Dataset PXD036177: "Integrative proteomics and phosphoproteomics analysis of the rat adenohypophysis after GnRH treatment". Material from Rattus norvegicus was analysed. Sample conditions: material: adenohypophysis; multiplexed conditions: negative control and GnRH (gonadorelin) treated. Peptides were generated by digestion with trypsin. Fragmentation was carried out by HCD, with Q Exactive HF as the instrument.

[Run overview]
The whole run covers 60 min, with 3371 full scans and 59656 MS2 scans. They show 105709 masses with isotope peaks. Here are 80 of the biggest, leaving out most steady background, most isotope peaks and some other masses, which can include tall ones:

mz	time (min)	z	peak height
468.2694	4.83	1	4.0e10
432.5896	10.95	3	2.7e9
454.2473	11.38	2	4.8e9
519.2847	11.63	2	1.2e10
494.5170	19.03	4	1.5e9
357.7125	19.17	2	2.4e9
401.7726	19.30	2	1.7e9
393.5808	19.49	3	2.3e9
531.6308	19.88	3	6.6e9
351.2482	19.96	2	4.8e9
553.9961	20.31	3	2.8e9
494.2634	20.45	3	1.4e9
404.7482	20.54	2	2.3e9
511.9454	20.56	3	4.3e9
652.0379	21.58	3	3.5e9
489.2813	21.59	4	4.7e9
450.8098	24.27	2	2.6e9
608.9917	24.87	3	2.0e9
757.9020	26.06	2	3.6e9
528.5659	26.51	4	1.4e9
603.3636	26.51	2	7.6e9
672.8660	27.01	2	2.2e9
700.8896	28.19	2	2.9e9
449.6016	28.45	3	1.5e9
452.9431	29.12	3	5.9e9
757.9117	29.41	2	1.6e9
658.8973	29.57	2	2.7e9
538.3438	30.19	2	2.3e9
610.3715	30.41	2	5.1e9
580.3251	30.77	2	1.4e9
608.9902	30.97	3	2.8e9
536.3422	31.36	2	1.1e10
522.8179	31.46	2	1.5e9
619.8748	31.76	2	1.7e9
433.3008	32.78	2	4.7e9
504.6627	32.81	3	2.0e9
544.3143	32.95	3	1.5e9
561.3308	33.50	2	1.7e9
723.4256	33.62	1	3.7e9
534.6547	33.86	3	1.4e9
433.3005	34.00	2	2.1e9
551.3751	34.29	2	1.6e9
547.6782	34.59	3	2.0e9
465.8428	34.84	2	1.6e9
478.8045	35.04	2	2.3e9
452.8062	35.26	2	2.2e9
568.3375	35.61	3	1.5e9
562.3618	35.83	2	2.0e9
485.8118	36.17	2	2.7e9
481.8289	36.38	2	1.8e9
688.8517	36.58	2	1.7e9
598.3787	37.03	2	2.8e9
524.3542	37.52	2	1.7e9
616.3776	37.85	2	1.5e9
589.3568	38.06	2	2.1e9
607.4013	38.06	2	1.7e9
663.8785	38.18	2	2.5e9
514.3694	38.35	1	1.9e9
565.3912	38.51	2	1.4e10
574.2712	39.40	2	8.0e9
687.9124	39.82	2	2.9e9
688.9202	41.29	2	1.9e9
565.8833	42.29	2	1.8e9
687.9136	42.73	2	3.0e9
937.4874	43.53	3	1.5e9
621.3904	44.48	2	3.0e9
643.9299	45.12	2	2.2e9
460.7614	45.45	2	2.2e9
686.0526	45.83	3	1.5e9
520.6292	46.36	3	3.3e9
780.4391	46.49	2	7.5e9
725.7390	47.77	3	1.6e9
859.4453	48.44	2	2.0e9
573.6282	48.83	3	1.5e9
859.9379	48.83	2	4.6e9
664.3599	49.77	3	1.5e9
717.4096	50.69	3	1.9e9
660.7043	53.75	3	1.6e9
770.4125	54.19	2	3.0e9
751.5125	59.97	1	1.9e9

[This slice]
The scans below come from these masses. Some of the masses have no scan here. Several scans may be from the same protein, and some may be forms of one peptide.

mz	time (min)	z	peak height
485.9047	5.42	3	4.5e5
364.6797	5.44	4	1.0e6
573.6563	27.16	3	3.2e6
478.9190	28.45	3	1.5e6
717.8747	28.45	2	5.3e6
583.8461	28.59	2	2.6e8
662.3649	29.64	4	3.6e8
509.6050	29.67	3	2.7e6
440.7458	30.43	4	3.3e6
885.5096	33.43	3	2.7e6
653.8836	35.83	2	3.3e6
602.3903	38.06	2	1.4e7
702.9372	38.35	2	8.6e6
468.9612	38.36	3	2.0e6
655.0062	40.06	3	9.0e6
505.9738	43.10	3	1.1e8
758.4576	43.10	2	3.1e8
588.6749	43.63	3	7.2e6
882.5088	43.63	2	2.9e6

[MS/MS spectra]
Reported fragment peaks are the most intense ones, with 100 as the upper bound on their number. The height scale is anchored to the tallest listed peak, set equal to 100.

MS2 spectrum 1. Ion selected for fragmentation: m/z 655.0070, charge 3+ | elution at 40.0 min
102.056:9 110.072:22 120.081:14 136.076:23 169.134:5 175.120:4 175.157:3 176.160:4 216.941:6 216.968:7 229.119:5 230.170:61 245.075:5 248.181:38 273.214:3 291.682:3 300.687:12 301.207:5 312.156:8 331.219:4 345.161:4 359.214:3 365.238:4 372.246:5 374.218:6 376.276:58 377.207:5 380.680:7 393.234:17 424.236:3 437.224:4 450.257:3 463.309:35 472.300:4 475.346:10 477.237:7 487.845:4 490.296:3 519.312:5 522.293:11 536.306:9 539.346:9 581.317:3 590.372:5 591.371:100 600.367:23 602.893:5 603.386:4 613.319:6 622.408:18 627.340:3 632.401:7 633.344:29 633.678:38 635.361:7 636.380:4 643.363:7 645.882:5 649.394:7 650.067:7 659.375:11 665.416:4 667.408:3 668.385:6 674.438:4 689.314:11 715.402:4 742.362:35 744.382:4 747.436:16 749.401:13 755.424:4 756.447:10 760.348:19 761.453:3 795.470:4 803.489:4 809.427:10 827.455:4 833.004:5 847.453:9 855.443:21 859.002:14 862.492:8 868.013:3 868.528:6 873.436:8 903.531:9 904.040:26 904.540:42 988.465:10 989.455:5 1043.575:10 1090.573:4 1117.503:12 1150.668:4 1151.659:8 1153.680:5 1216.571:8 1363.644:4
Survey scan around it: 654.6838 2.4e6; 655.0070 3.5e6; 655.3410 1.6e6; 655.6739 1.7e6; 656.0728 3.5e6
Peak annotations: 102.06 [imm(E)], 110.07 [imm(H)], 120.08 [imm(F)], 230.17 [cleaved tag], 291.68 [y3-H2O++], 300.69 [y3++], 374.22 [y4++], 376.28 [y1], 463.31 [y2], 477.24 [b2], 600.37 [y3], 689.31 [b4], 747.44 [y4], 760.35 [b5], 873.44 [b6], 988.47 [b7], 1090.57 [y7], 1117.50 [b8], 1216.57 [b9], 1363.64 [b10]
First choice: [TMT6plex]-SC[Carbamidomethyl]PDAIDEVFHSK[TMT6plex]
Posterior probability: 0.99
Source protein: CD9 antigen (Cd9, P40241)

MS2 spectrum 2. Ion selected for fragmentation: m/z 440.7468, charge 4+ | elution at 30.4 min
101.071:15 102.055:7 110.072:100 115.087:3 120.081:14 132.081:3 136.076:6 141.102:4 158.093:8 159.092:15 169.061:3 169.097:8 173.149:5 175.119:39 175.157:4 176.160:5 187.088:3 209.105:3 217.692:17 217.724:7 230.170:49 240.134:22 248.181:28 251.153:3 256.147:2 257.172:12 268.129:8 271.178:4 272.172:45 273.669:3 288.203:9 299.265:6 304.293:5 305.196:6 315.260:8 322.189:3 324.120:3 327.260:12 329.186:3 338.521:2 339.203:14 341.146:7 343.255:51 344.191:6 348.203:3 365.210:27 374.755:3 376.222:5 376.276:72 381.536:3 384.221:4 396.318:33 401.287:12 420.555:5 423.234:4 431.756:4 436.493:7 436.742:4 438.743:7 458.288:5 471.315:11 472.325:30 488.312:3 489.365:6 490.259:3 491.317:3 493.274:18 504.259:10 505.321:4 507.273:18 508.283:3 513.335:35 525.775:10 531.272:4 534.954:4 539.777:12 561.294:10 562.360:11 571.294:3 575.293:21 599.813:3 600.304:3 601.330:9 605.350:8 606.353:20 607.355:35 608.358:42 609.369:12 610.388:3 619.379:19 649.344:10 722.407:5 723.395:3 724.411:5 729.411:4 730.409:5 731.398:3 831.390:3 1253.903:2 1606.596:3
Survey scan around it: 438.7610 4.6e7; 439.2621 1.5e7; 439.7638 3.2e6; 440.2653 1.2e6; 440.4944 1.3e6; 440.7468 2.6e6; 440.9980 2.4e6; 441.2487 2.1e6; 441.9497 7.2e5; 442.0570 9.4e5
Peak annotations: 101.07 [imm(Q)], 110.07 [imm(H)], 120.08 [imm(F)], 159.09 [imm(W)], 230.17 [cleaved tag], 251.15 [b2++], 338.52 [b6+++], 365.21 [b4++], 376.28 [y1], 436.49 [parent-NH3++++], 436.74 [parent-NH3++++ 13C], 438.74 [b5++], 507.27 [b6++], 562.36 [y2], 599.81 [b8++], 619.38 [y3], 729.41 [b4], 730.41 [y4-NH3]
First choice: [TMT6plex]-DRLDFHQGWK[TMT6plex]
Posterior probability: 0.99
Source protein: SUMO specific peptidase 3 (Senp3, A0A8I6AGU4)

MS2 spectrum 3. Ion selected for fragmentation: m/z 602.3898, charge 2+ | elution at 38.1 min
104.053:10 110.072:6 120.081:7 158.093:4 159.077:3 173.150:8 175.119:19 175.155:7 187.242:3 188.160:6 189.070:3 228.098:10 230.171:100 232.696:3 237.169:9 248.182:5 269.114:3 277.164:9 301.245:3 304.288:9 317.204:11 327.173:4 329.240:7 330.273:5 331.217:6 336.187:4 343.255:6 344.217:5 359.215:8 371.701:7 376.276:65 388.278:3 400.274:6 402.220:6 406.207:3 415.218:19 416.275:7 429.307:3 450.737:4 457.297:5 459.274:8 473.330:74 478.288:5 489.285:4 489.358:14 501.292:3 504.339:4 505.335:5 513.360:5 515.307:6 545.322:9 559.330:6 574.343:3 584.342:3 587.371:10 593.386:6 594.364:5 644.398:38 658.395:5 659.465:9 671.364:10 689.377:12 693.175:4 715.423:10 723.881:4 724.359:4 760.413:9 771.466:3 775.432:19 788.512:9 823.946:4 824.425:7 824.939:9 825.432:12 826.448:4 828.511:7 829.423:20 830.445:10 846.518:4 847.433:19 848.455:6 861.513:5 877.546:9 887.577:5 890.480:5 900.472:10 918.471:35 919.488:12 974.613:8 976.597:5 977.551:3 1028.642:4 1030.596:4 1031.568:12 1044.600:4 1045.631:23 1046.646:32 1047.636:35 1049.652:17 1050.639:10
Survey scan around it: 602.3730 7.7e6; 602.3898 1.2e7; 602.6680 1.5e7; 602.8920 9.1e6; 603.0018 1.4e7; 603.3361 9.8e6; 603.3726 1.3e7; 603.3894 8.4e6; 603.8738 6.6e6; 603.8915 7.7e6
Peak annotations: 230.17 [cleaved tag], 317.20 [b1], 376.28 [y1], 388.28 [a2], 416.28 [b2], 489.36 [y2], 545.32 [b3], 593.39 [parent-H2O++], 659.47 [y4], 715.42 [b5], 771.47 [y5-NH3], 788.51 [y5], 828.51 [b6], 887.58 [y6]
First choice: [TMT6plex]-SVEGLLK[TMT6plex]
Posterior probability: 0.55
Not ruled out: another sequence or form (confidence 0.45)
Source protein: BLOC-1 related complex subunit 8 (Borcs8, A0ABK0LGD7), if the peptide is right

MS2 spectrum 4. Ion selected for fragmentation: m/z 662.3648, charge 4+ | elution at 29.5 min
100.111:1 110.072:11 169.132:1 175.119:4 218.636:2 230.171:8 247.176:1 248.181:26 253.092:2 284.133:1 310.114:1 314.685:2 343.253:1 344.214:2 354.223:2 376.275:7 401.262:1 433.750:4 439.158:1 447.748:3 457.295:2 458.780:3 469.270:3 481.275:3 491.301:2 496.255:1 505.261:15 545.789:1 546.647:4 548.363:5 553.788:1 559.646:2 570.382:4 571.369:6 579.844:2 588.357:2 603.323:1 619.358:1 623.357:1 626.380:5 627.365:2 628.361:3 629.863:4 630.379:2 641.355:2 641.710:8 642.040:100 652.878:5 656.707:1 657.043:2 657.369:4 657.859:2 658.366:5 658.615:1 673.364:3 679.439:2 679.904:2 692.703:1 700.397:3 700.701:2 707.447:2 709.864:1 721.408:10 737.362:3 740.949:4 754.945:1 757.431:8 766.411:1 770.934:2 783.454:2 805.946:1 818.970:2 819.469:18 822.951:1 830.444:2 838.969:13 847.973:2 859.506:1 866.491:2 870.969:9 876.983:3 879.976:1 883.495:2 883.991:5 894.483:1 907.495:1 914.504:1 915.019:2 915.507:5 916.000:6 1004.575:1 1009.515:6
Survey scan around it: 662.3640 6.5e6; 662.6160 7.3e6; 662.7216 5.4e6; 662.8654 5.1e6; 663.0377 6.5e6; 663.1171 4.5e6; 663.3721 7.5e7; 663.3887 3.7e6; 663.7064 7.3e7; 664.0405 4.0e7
Peak annotations: none
First choice: unknown

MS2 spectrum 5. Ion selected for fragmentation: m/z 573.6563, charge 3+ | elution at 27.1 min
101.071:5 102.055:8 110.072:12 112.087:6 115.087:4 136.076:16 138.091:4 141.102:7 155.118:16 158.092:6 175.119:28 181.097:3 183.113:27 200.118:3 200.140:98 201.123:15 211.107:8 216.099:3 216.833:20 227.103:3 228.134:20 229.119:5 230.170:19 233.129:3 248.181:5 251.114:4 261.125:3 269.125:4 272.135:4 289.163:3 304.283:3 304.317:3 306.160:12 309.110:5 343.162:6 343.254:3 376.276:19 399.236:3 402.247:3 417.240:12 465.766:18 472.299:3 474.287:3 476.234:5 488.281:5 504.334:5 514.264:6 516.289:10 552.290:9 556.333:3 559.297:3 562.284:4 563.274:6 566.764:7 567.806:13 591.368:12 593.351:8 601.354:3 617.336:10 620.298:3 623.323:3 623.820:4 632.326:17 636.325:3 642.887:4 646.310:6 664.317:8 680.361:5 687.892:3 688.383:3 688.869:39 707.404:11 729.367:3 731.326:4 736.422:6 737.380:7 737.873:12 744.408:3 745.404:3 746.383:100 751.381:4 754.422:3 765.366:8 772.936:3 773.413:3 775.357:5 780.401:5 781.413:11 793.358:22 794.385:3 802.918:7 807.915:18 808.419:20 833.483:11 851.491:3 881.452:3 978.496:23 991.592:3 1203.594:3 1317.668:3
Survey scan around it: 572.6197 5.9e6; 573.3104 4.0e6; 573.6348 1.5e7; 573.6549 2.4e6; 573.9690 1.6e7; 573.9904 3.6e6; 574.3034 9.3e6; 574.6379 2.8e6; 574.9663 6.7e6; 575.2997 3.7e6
Peak annotations: 102.06 [imm(E)], 112.09 [imm(R-NH3)], 158.09 [y1-NH3], 175.12 [y1], 230.17 [cleaved tag], 306.16 [y2], 488.28 [b5++], 593.35 [b7++], 642.89 [b8++], 687.89 [y10++], 707.40 [b9++], 744.41 [y6], 772.94 [b10++]
First choice: [TMT6plex]-DGSK[TMT6plex]EPIVEMR
Posterior probability: 0.40
Not ruled out: another sequence or form (confidence 0.60)
Source protein: Neural cell adhesion molecule 2 (Ncam2, Q6RKB3), if the peptide is right

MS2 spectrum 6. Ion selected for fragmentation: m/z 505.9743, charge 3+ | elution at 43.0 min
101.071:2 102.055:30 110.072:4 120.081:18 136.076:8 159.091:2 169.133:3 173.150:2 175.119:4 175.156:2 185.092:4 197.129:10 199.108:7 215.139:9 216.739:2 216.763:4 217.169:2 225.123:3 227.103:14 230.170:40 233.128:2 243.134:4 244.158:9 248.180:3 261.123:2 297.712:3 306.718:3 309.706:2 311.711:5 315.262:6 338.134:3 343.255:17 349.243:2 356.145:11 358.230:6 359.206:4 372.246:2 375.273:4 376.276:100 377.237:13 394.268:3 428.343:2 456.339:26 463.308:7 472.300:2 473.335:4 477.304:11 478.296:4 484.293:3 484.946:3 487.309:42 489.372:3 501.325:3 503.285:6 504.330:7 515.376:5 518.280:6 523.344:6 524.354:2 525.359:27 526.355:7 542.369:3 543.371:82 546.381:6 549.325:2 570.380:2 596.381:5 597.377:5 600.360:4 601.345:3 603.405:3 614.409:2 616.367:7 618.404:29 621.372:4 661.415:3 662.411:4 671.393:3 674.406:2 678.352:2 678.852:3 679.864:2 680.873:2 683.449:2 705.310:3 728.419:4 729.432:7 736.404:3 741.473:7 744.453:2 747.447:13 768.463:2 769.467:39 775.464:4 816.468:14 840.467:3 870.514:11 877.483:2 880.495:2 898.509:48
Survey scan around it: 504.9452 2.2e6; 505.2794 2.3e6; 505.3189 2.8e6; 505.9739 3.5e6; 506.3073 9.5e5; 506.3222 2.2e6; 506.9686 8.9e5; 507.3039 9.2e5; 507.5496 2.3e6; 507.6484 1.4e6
Peak annotations: 102.06 [imm(E)], 185.09 [int SP], 199.11 [int PE-CO], 215.14 [int EI-CO], 225.12 [int EI-H2O], 227.10 [int PE], 230.17 [cleaved tag], 243.13 [int EI], 244.16 [y2-H2O++], 309.71 [y3++], 315.26 [a1], 338.13 [int PEE-H2O], 343.26 [b1], 356.15 [int PEE], 376.28 [y1], 428.34 [a2], 456.34 [b2], 487.31 [y2-H2O], 515.38 [a3], 525.36 [b3-H2O], 543.37 [b3], 618.40 [y3], 729.43 [y4-H2O], 741.47 [a5], 747.45 [y4], 769.47 [b5], 870.51 [a6], 880.50 [b6-H2O], 898.51 [b6]
First choice: [TMT6plex]-ILSPEEIEK[TMT6plex]
Posterior probability: 0.98
Source protein: Proteasome subunit alpha type-7 (Psma7, P48004)

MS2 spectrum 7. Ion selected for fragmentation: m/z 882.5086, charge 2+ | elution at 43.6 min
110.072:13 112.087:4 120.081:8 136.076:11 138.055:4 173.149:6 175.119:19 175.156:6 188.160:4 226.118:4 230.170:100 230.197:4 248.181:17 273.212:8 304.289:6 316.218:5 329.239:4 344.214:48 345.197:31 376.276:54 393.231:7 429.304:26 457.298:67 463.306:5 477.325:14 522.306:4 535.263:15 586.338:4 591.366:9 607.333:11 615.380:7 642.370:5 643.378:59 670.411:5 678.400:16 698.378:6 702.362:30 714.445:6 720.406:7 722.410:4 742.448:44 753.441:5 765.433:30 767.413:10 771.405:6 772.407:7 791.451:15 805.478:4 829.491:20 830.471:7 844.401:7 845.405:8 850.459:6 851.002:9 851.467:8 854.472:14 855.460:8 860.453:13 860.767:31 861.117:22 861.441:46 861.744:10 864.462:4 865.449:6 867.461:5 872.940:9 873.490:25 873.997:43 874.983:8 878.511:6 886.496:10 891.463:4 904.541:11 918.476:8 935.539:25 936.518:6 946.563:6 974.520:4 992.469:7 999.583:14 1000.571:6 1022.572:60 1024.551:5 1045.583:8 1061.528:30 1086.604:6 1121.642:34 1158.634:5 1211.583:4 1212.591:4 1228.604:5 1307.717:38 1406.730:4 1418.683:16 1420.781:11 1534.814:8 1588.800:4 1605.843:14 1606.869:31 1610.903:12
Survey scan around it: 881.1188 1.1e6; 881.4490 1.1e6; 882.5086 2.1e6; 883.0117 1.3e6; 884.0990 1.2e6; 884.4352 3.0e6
Peak annotations: 230.17 [cleaved tag], 316.22 [a1], 344.21 [b1], 376.28 [y1], 429.30 [a2], 457.30 [b2], 477.33 [y2], 591.37 [y3], 615.38 [a3], 643.38 [b3], 678.40 [y4], 742.45 [b4], 765.43 [y5], 874.00 [parent-NH3++], 878.51 [y6], 886.50 [b6], 935.54 [y7], 999.58 [b7], 1022.57 [y8], 1086.60 [b8], 1121.64 [y9], 1307.72 [y10]
First choice: [TMT6plex]-NIWVSGLSSNTK[TMT6plex]
Posterior probability: 0.99
Source protein: SAFB-like transcription modulator (Sltm, A0A0G2K904)

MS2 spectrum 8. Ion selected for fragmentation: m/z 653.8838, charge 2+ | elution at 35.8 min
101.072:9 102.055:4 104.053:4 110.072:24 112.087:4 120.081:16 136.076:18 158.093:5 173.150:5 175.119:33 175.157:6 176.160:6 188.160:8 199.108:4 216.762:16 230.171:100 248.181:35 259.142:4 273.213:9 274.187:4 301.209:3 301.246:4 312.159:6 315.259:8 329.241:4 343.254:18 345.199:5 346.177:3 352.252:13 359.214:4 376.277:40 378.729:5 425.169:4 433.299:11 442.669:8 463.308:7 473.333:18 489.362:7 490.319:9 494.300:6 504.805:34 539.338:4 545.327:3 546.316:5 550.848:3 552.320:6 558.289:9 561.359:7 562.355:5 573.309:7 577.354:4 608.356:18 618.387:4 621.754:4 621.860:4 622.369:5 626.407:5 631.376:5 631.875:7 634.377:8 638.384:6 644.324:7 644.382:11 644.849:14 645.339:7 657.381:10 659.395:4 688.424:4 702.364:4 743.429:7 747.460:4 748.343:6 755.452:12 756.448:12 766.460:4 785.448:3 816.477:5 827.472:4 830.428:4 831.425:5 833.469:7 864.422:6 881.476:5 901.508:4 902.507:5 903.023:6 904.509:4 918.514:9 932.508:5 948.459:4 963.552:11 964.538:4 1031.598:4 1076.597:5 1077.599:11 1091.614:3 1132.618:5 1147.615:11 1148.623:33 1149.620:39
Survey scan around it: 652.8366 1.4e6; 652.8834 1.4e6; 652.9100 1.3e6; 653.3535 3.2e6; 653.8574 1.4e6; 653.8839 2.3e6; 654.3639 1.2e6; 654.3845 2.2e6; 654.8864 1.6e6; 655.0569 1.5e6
Peak annotations: 102.06 [imm(E)], 112.09 [imm(R-NH3)], 136.08 [imm(Y)], 158.09 [y1-NH3], 175.12 [y1], 230.17 [cleaved tag], 259.14 [y2-NH3], 552.32 [y4], 626.41 [b4], 755.45 [b5], 881.48 [y7], 918.51 [b6], 1031.60 [b7]
First choice: [TMT6plex]-PVTVEYITR
Posterior probability: 0.80
Not ruled out: another sequence or form (confidence 0.20)
Source protein: Proteasome subunit alpha type-7 (Psma7, P48004), if the peptide is right

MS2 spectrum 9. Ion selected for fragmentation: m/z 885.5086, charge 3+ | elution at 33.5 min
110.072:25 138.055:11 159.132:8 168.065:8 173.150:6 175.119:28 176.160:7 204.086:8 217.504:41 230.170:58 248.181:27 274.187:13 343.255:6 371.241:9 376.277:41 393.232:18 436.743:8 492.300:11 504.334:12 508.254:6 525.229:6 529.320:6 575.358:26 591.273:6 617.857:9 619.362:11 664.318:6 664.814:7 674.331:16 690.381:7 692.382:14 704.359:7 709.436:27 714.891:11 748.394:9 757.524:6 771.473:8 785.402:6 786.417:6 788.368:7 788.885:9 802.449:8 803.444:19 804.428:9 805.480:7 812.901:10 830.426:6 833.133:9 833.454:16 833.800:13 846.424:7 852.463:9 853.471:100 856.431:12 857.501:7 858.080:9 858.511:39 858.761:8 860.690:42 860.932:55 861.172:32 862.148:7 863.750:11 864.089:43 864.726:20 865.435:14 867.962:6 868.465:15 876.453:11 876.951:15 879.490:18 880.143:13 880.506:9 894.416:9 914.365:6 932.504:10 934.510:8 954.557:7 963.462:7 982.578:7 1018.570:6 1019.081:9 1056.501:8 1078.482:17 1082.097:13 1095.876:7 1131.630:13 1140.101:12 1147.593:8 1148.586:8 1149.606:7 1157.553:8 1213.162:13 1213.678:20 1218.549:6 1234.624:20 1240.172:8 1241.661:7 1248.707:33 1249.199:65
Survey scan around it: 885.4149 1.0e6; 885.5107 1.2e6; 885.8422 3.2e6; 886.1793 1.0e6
Peak annotations: 230.17 [cleaved tag], 376.28 [y1], 393.23 [b1], 492.30 [b2], 617.86 [y6++], 619.36 [y3], 692.38 [b4], 748.39 [y4], 805.48 [b5], 879.49 [parent-H2O+++], 934.51 [b6], 1018.57 [b11++], 1082.10 [y12++], 1131.63 [y13++], 1140.10 [b13++]
First choice: [TMT6plex]-YVAEIEK[TMT6plex]EK[TMT6plex]EENEK[TMT6plex]
Posterior probability: 0.90
Source protein: Proteasome subunit alpha type-7 (Psma7, P48004)

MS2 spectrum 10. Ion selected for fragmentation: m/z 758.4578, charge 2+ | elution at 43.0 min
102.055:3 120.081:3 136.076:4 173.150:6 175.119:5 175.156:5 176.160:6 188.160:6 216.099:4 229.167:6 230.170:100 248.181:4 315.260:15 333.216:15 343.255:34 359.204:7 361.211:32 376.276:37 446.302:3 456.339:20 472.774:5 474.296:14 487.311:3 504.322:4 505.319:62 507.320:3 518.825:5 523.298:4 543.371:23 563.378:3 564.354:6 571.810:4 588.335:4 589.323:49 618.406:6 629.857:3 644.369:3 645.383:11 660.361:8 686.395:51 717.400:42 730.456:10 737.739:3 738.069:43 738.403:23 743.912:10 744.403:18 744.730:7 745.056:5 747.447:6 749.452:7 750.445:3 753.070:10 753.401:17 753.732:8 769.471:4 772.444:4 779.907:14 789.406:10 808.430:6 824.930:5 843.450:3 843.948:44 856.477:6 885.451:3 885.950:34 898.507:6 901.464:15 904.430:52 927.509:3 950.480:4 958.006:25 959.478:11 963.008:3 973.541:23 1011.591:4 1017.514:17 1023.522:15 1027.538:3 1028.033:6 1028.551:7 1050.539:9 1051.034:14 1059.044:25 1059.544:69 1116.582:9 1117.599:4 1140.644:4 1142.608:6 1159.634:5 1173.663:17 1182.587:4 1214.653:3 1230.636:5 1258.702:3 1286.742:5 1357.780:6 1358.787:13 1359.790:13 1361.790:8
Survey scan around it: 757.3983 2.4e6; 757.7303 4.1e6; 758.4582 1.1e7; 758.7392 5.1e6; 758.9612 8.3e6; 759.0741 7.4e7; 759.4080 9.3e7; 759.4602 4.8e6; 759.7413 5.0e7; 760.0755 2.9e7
Same neutral mass as scan 6, at another charge and at about the same time. Recurring here: scan 6's b1, b2, b3, b5, b6, y1, y3 and y4.
Peak annotations: 102.06 [imm(E)], 230.17 [cleaved tag], 315.26 [a1], 343.26 [b1], 376.28 [y1], 456.34 [b2], 487.31 [y2-H2O], 505.32 [y2], 543.37 [b3], 618.41 [y3], 747.45 [y4], 749.45 [parent-H2O++], 769.47 [b5], 898.51 [b6], 973.54 [y6], 1011.59 [b7], 1140.64 [b8], 1173.66 [y8]
First choice: [TMT6plex]-ILSPEEIEK[TMT6plex]
Posterior probability: 0.99
Source protein: Proteasome subunit alpha type-7 (Psma7, P48004)

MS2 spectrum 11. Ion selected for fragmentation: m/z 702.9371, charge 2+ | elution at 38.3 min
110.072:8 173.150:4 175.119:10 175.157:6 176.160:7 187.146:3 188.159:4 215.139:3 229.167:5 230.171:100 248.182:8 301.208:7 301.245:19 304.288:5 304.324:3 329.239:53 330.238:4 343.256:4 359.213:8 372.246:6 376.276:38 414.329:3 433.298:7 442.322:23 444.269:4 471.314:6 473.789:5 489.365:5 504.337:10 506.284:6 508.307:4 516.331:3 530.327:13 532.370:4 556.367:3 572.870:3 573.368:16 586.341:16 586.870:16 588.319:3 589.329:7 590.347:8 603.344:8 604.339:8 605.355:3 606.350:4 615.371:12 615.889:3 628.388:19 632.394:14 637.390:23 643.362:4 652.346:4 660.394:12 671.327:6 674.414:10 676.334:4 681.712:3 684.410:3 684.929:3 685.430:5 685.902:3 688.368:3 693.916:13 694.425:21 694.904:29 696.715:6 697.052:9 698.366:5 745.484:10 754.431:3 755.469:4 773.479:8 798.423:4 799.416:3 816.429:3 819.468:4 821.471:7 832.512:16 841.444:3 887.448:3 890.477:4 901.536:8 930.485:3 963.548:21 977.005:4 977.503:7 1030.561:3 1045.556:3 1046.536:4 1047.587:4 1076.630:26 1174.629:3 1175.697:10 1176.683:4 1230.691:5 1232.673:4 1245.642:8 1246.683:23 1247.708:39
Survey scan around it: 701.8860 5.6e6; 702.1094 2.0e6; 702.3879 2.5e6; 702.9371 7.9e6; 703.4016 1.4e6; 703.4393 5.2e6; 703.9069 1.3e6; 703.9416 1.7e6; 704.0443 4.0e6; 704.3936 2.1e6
Peak annotations: 230.17 [cleaved tag], 301.25 [a1], 329.24 [b1], 376.28 [y1], 414.33 [a2], 442.32 [b2], 504.34 [y2], 573.37 [b3], 615.37 [y3-NH3], 632.39 [y3], 660.39 [b4], 694.43 [parent-NH3++], 745.48 [y4], 755.47 [b5-H2O], 773.48 [b5], 832.51 [y5], 901.54 [b6], 963.55 [y6], 1076.63 [y7]
First choice: [TMT6plex]-VIMSLQQK[TMT6plex]
Posterior probability: 0.99
Source protein: Calpain-6 (Capn6, O88501)

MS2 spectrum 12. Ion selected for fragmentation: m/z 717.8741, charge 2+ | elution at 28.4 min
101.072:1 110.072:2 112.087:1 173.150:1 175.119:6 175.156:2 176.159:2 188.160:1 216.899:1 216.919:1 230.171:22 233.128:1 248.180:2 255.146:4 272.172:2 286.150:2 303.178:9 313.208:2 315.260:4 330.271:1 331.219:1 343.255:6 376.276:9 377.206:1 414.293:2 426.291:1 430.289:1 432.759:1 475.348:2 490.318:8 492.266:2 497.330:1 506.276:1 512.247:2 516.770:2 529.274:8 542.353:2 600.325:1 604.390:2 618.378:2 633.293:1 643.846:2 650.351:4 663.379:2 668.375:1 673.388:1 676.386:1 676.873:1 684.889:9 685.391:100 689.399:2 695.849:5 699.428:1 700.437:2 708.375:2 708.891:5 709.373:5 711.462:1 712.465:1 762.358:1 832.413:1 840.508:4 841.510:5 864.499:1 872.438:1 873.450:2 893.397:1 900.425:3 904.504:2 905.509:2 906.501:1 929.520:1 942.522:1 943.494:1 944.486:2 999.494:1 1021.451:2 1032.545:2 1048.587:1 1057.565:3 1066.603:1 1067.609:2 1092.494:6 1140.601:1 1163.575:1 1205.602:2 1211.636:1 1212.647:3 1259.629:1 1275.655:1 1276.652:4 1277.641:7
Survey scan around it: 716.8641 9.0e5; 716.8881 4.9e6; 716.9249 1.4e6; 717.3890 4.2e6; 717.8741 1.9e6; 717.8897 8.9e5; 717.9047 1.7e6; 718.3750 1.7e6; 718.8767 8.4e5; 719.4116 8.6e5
Peak annotations: 101.07 [imm(Q)], 112.09 [imm(R-NH3)], 175.12 [y1], 230.17 [cleaved tag], 255.15 [y2-NH3], 272.17 [y2], 315.26 [a1], 343.26 [b1], 414.29 [b2], 542.35 [b3], 673.39 [b4], 762.36 [y7], 893.40 [y8], 1021.45 [y9], 1032.55 [b8], 1092.49 [y10], 1163.58 [b9]
First choice: [TMT6plex]-IAQMSGNTMPR
Posterior probability: 0.90
Source protein: SAFB-like transcription modulator (Sltm, A0A0G2K904)

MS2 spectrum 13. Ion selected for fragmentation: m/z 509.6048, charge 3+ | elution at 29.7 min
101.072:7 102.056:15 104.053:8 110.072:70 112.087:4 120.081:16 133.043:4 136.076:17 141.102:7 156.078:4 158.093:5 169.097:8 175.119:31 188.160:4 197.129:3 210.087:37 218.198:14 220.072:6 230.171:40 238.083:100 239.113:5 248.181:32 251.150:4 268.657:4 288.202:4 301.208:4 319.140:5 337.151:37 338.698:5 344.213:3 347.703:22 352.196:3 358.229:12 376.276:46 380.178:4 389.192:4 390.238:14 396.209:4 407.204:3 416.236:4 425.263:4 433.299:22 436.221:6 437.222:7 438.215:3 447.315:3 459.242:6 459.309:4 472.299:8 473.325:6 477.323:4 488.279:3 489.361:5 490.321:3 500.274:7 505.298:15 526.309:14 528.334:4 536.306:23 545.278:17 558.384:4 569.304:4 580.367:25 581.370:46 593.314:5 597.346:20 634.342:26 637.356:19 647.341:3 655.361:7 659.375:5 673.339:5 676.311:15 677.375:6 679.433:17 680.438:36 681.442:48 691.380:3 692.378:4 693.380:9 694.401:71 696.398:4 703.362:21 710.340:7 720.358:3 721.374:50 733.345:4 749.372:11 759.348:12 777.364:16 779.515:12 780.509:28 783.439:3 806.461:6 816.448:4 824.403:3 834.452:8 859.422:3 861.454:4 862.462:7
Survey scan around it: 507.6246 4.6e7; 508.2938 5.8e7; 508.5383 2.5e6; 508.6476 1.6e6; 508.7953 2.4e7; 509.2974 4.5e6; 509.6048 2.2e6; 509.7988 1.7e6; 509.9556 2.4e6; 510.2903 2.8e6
Peak annotations: 102.06 [imm(E)], 104.05 [imm(M)], 133.04 [imm(C(cam))], 230.17 [cleaved tag], 268.66 [y2++], 376.28 [y1], 416.24 [b2], 536.31 [y2], 545.28 [b3], 637.36 [y3], 676.31 [b4], 749.37 [a5], 759.35 [b5-H2O], 777.36 [b5], 834.45 [y5-NH3]
First choice: [TMT6plex]-GEEMTLTC[Carbamidomethyl]K[TMT6plex]
Posterior probability: 0.90
Source protein: Neural cell adhesion molecule 2 (Ncam2, Q6RKB3)

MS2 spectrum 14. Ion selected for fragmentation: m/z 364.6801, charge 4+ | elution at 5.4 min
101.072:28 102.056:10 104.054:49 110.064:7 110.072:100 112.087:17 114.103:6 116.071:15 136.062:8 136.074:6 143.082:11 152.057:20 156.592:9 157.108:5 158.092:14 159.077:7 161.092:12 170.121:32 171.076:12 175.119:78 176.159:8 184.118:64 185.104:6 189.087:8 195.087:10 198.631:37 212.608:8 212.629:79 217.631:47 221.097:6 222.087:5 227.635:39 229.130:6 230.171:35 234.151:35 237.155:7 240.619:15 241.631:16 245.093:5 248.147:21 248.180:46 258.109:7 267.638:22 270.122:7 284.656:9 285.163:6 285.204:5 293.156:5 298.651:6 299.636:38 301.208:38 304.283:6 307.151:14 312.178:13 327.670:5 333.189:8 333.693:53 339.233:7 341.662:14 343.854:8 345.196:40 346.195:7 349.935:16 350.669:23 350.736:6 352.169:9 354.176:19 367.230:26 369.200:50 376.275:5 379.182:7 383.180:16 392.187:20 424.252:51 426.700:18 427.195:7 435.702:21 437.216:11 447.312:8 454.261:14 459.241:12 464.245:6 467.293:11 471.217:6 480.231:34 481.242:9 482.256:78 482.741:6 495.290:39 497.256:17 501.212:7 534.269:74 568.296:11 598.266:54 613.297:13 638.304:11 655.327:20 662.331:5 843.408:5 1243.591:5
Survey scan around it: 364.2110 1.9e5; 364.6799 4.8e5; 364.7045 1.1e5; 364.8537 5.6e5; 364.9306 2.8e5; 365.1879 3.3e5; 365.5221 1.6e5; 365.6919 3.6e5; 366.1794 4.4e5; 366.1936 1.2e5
Peak annotations: 101.07 [imm(Q)], 104.05 [imm(M)], 110.07 [imm(H)], 112.09 [imm(R-NH3)], 156.59 [y2++], 157.11 [y1-H2O], 158.09 [y1-NH3], 175.12 [y1], 185.10 [y3++], 230.17 [cleaved tag], 240.62 [y4-NH3++], 241.63 [b2++], 284.66 [y5++], 307.15 [b3++], 312.18 [y2], 341.66 [b4-H2O++], 345.20 [b1], 350.67 [b4++], 352.17 [y3-NH3], 369.20 [y3], 392.19 [b5-H2O++], 435.70 [b6-H2O++], 454.26 [a2], 464.25 [b2-H2O], 471.22 [b7-H2O++], 480.23 [b7++], 482.26 [b2], 497.26 [y4], 568.30 [y5], 613.30 [b3], 638.30 [y6-NH3], 655.33 [y6], 843.41 [y8]
First choice: [TMT6plex]-DHMSTSAQGHR
Posterior probability: 0.99
Source protein: BLOC-1 related complex subunit 8 (Borcs8, A0ABK0LGD7)

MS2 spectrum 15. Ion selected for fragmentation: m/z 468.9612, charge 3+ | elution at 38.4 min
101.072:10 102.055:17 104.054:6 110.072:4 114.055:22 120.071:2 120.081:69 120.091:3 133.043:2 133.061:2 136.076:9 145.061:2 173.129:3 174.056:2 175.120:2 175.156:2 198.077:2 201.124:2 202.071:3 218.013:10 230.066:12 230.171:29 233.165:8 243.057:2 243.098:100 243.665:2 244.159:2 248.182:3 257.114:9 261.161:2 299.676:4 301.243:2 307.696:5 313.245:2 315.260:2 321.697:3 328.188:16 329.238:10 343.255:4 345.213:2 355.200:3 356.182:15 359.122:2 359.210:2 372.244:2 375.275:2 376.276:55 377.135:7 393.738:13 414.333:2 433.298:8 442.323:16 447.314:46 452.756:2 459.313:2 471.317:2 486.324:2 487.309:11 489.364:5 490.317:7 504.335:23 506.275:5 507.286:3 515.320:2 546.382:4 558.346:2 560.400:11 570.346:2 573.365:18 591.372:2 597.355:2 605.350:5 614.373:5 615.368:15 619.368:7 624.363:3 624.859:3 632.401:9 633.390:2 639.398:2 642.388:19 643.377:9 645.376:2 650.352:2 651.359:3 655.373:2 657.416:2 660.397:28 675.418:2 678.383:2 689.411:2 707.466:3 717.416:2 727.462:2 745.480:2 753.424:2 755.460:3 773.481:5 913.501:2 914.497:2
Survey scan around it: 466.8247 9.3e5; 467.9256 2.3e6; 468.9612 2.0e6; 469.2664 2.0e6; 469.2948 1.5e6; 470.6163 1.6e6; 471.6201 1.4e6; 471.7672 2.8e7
Same neutral mass as scan 11, at another charge and at about the same time. Shared peaks include scan 11's b1, b2, b3, b4, b5, y1, y2 and y4.
Peak annotations: 101.07 [imm(Q)], 104.05 [imm(M)], 230.17 [cleaved tag], 244.16 [y2-NH3++], 301.24 [a1], 329.24 [b1], 376.28 [y1], 414.33 [a2], 442.32 [b2], 486.32 [y2-H2O], 487.31 [y2-NH3], 504.34 [y2], 573.37 [b3], 615.37 [y3-NH3], 632.40 [a4], 642.39 [b4-H2O], 660.40 [b4], 745.48 [y4], 773.48 [b5]
First choice: [TMT6plex]-VIMSLQQK[TMT6plex]
Posterior probability: 0.99
Source protein: Calpain-6 (Capn6, O88501)

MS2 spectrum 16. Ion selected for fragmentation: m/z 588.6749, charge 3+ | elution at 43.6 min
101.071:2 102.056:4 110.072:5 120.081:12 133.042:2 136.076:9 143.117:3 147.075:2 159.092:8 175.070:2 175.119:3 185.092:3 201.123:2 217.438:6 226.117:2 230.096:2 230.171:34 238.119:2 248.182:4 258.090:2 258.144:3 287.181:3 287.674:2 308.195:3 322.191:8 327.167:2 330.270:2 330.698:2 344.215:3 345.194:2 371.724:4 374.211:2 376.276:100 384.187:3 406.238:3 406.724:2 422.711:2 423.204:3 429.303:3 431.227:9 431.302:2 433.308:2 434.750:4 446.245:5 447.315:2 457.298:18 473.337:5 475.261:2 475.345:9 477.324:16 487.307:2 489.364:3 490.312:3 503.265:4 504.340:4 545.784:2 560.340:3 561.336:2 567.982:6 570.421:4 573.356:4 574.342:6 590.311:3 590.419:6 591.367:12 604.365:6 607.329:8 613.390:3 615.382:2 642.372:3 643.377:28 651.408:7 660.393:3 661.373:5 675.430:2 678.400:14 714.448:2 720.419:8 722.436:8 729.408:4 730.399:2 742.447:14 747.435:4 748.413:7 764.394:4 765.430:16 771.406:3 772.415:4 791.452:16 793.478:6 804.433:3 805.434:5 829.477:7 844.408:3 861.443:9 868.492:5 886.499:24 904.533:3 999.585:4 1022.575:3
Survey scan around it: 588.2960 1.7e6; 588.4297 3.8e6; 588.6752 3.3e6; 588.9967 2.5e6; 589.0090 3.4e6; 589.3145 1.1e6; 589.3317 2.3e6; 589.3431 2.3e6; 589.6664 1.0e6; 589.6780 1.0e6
The same neutral mass as scan 7, in a different charge state and at about the same time. Shared peaks include that scan's b6, b7, y1, y2, y3, y4, y5 and y8.
Peak annotations: 147.08 [int SS-CO], 159.09 [imm(W)], 175.07 [int SS], 201.12 [int LS], 230.17 [cleaved tag], 258.14 [int SGL], 287.18 [y3-H2O++], 287.67 [y3-NH3++], 330.70 [y4-H2O++], 344.22 [b1], 374.21 [y5-H2O++], 376.28 [y1], 429.30 [a2], 457.30 [b2], 477.32 [y2], 573.36 [y3-H2O], 574.34 [y3-NH3], 591.37 [y3], 615.38 [a3], 643.38 [b3], 660.39 [y4-H2O], 661.37 [y4-NH3], 678.40 [y4], 714.45 [a4], 742.45 [b4], 765.43 [y5], 829.48 [b5], 868.49 [b6-H2O], 886.50 [b6], 999.59 [b7], 1022.58 [y8]
First choice: [TMT6plex]-NIWVSGLSSNTK[TMT6plex]
Posterior probability: 0.99
Source protein: SAFB-like transcription modulator (Sltm, A0A0G2K904)

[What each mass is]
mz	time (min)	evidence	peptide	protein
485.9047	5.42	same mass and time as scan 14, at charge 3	[TMT6plex]-DHMSTSAQGHR	Borcs8
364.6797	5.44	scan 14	[TMT6plex]-DHMSTSAQGHR	Borcs8
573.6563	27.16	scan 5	[TMT6plex]-DGSK[TMT6plex]EPIVEMR (only a guess)	Ncam2, if the peptide is right
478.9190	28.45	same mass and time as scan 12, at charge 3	[TMT6plex]-IAQMSGNTMPR	Sltm
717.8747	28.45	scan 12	[TMT6plex]-IAQMSGNTMPR	Sltm
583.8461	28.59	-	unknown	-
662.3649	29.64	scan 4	unknown	-
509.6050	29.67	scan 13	[TMT6plex]-GEEMTLTC[Carbamidomethyl]K[TMT6plex]	Ncam2
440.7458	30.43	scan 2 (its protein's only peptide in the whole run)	[TMT6plex]-DRLDFHQGWK[TMT6plex]	Senp3 (rests on one peptide)
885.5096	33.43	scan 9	[TMT6plex]-YVAEIEK[TMT6plex]EK[TMT6plex]EENEK[TMT6plex]	Psma7
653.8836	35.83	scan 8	[TMT6plex]-PVTVEYITR (uncertain)	Psma7, if the peptide is right
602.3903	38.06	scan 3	[TMT6plex]-SVEGLLK[TMT6plex] (uncertain)	Borcs8, if the peptide is right
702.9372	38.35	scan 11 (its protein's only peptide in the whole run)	[TMT6plex]-VIMSLQQK[TMT6plex]	Capn6 (rests on one peptide)
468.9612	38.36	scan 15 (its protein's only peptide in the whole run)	[TMT6plex]-VIMSLQQK[TMT6plex]	Capn6 (rests on one peptide)
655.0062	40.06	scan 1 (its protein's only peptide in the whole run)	[TMT6plex]-SC[Carbamidomethyl]PDAIDEVFHSK[TMT6plex]	Cd9 (rests on one peptide)
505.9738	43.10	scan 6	[TMT6plex]-ILSPEEIEK[TMT6plex]	Psma7
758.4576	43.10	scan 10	[TMT6plex]-ILSPEEIEK[TMT6plex]	Psma7
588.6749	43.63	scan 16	[TMT6plex]-NIWVSGLSSNTK[TMT6plex]	Sltm
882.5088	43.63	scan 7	[TMT6plex]-NIWVSGLSSNTK[TMT6plex]	Sltm

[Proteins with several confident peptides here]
- Scans 6, 9 and 10: 2 peptides of Proteasome subunit alpha type-7 (Psma7, P48004). These scans cover residues 225-247 of its 254 residues. Scan 8 may belong here too.
- Scans 7, 12 and 16: 2 peptides of SAFB-like transcription modulator (Sltm, A0A0G2K904). These scans cover residues 387-398 and 1007-1017 of its 1034 residues.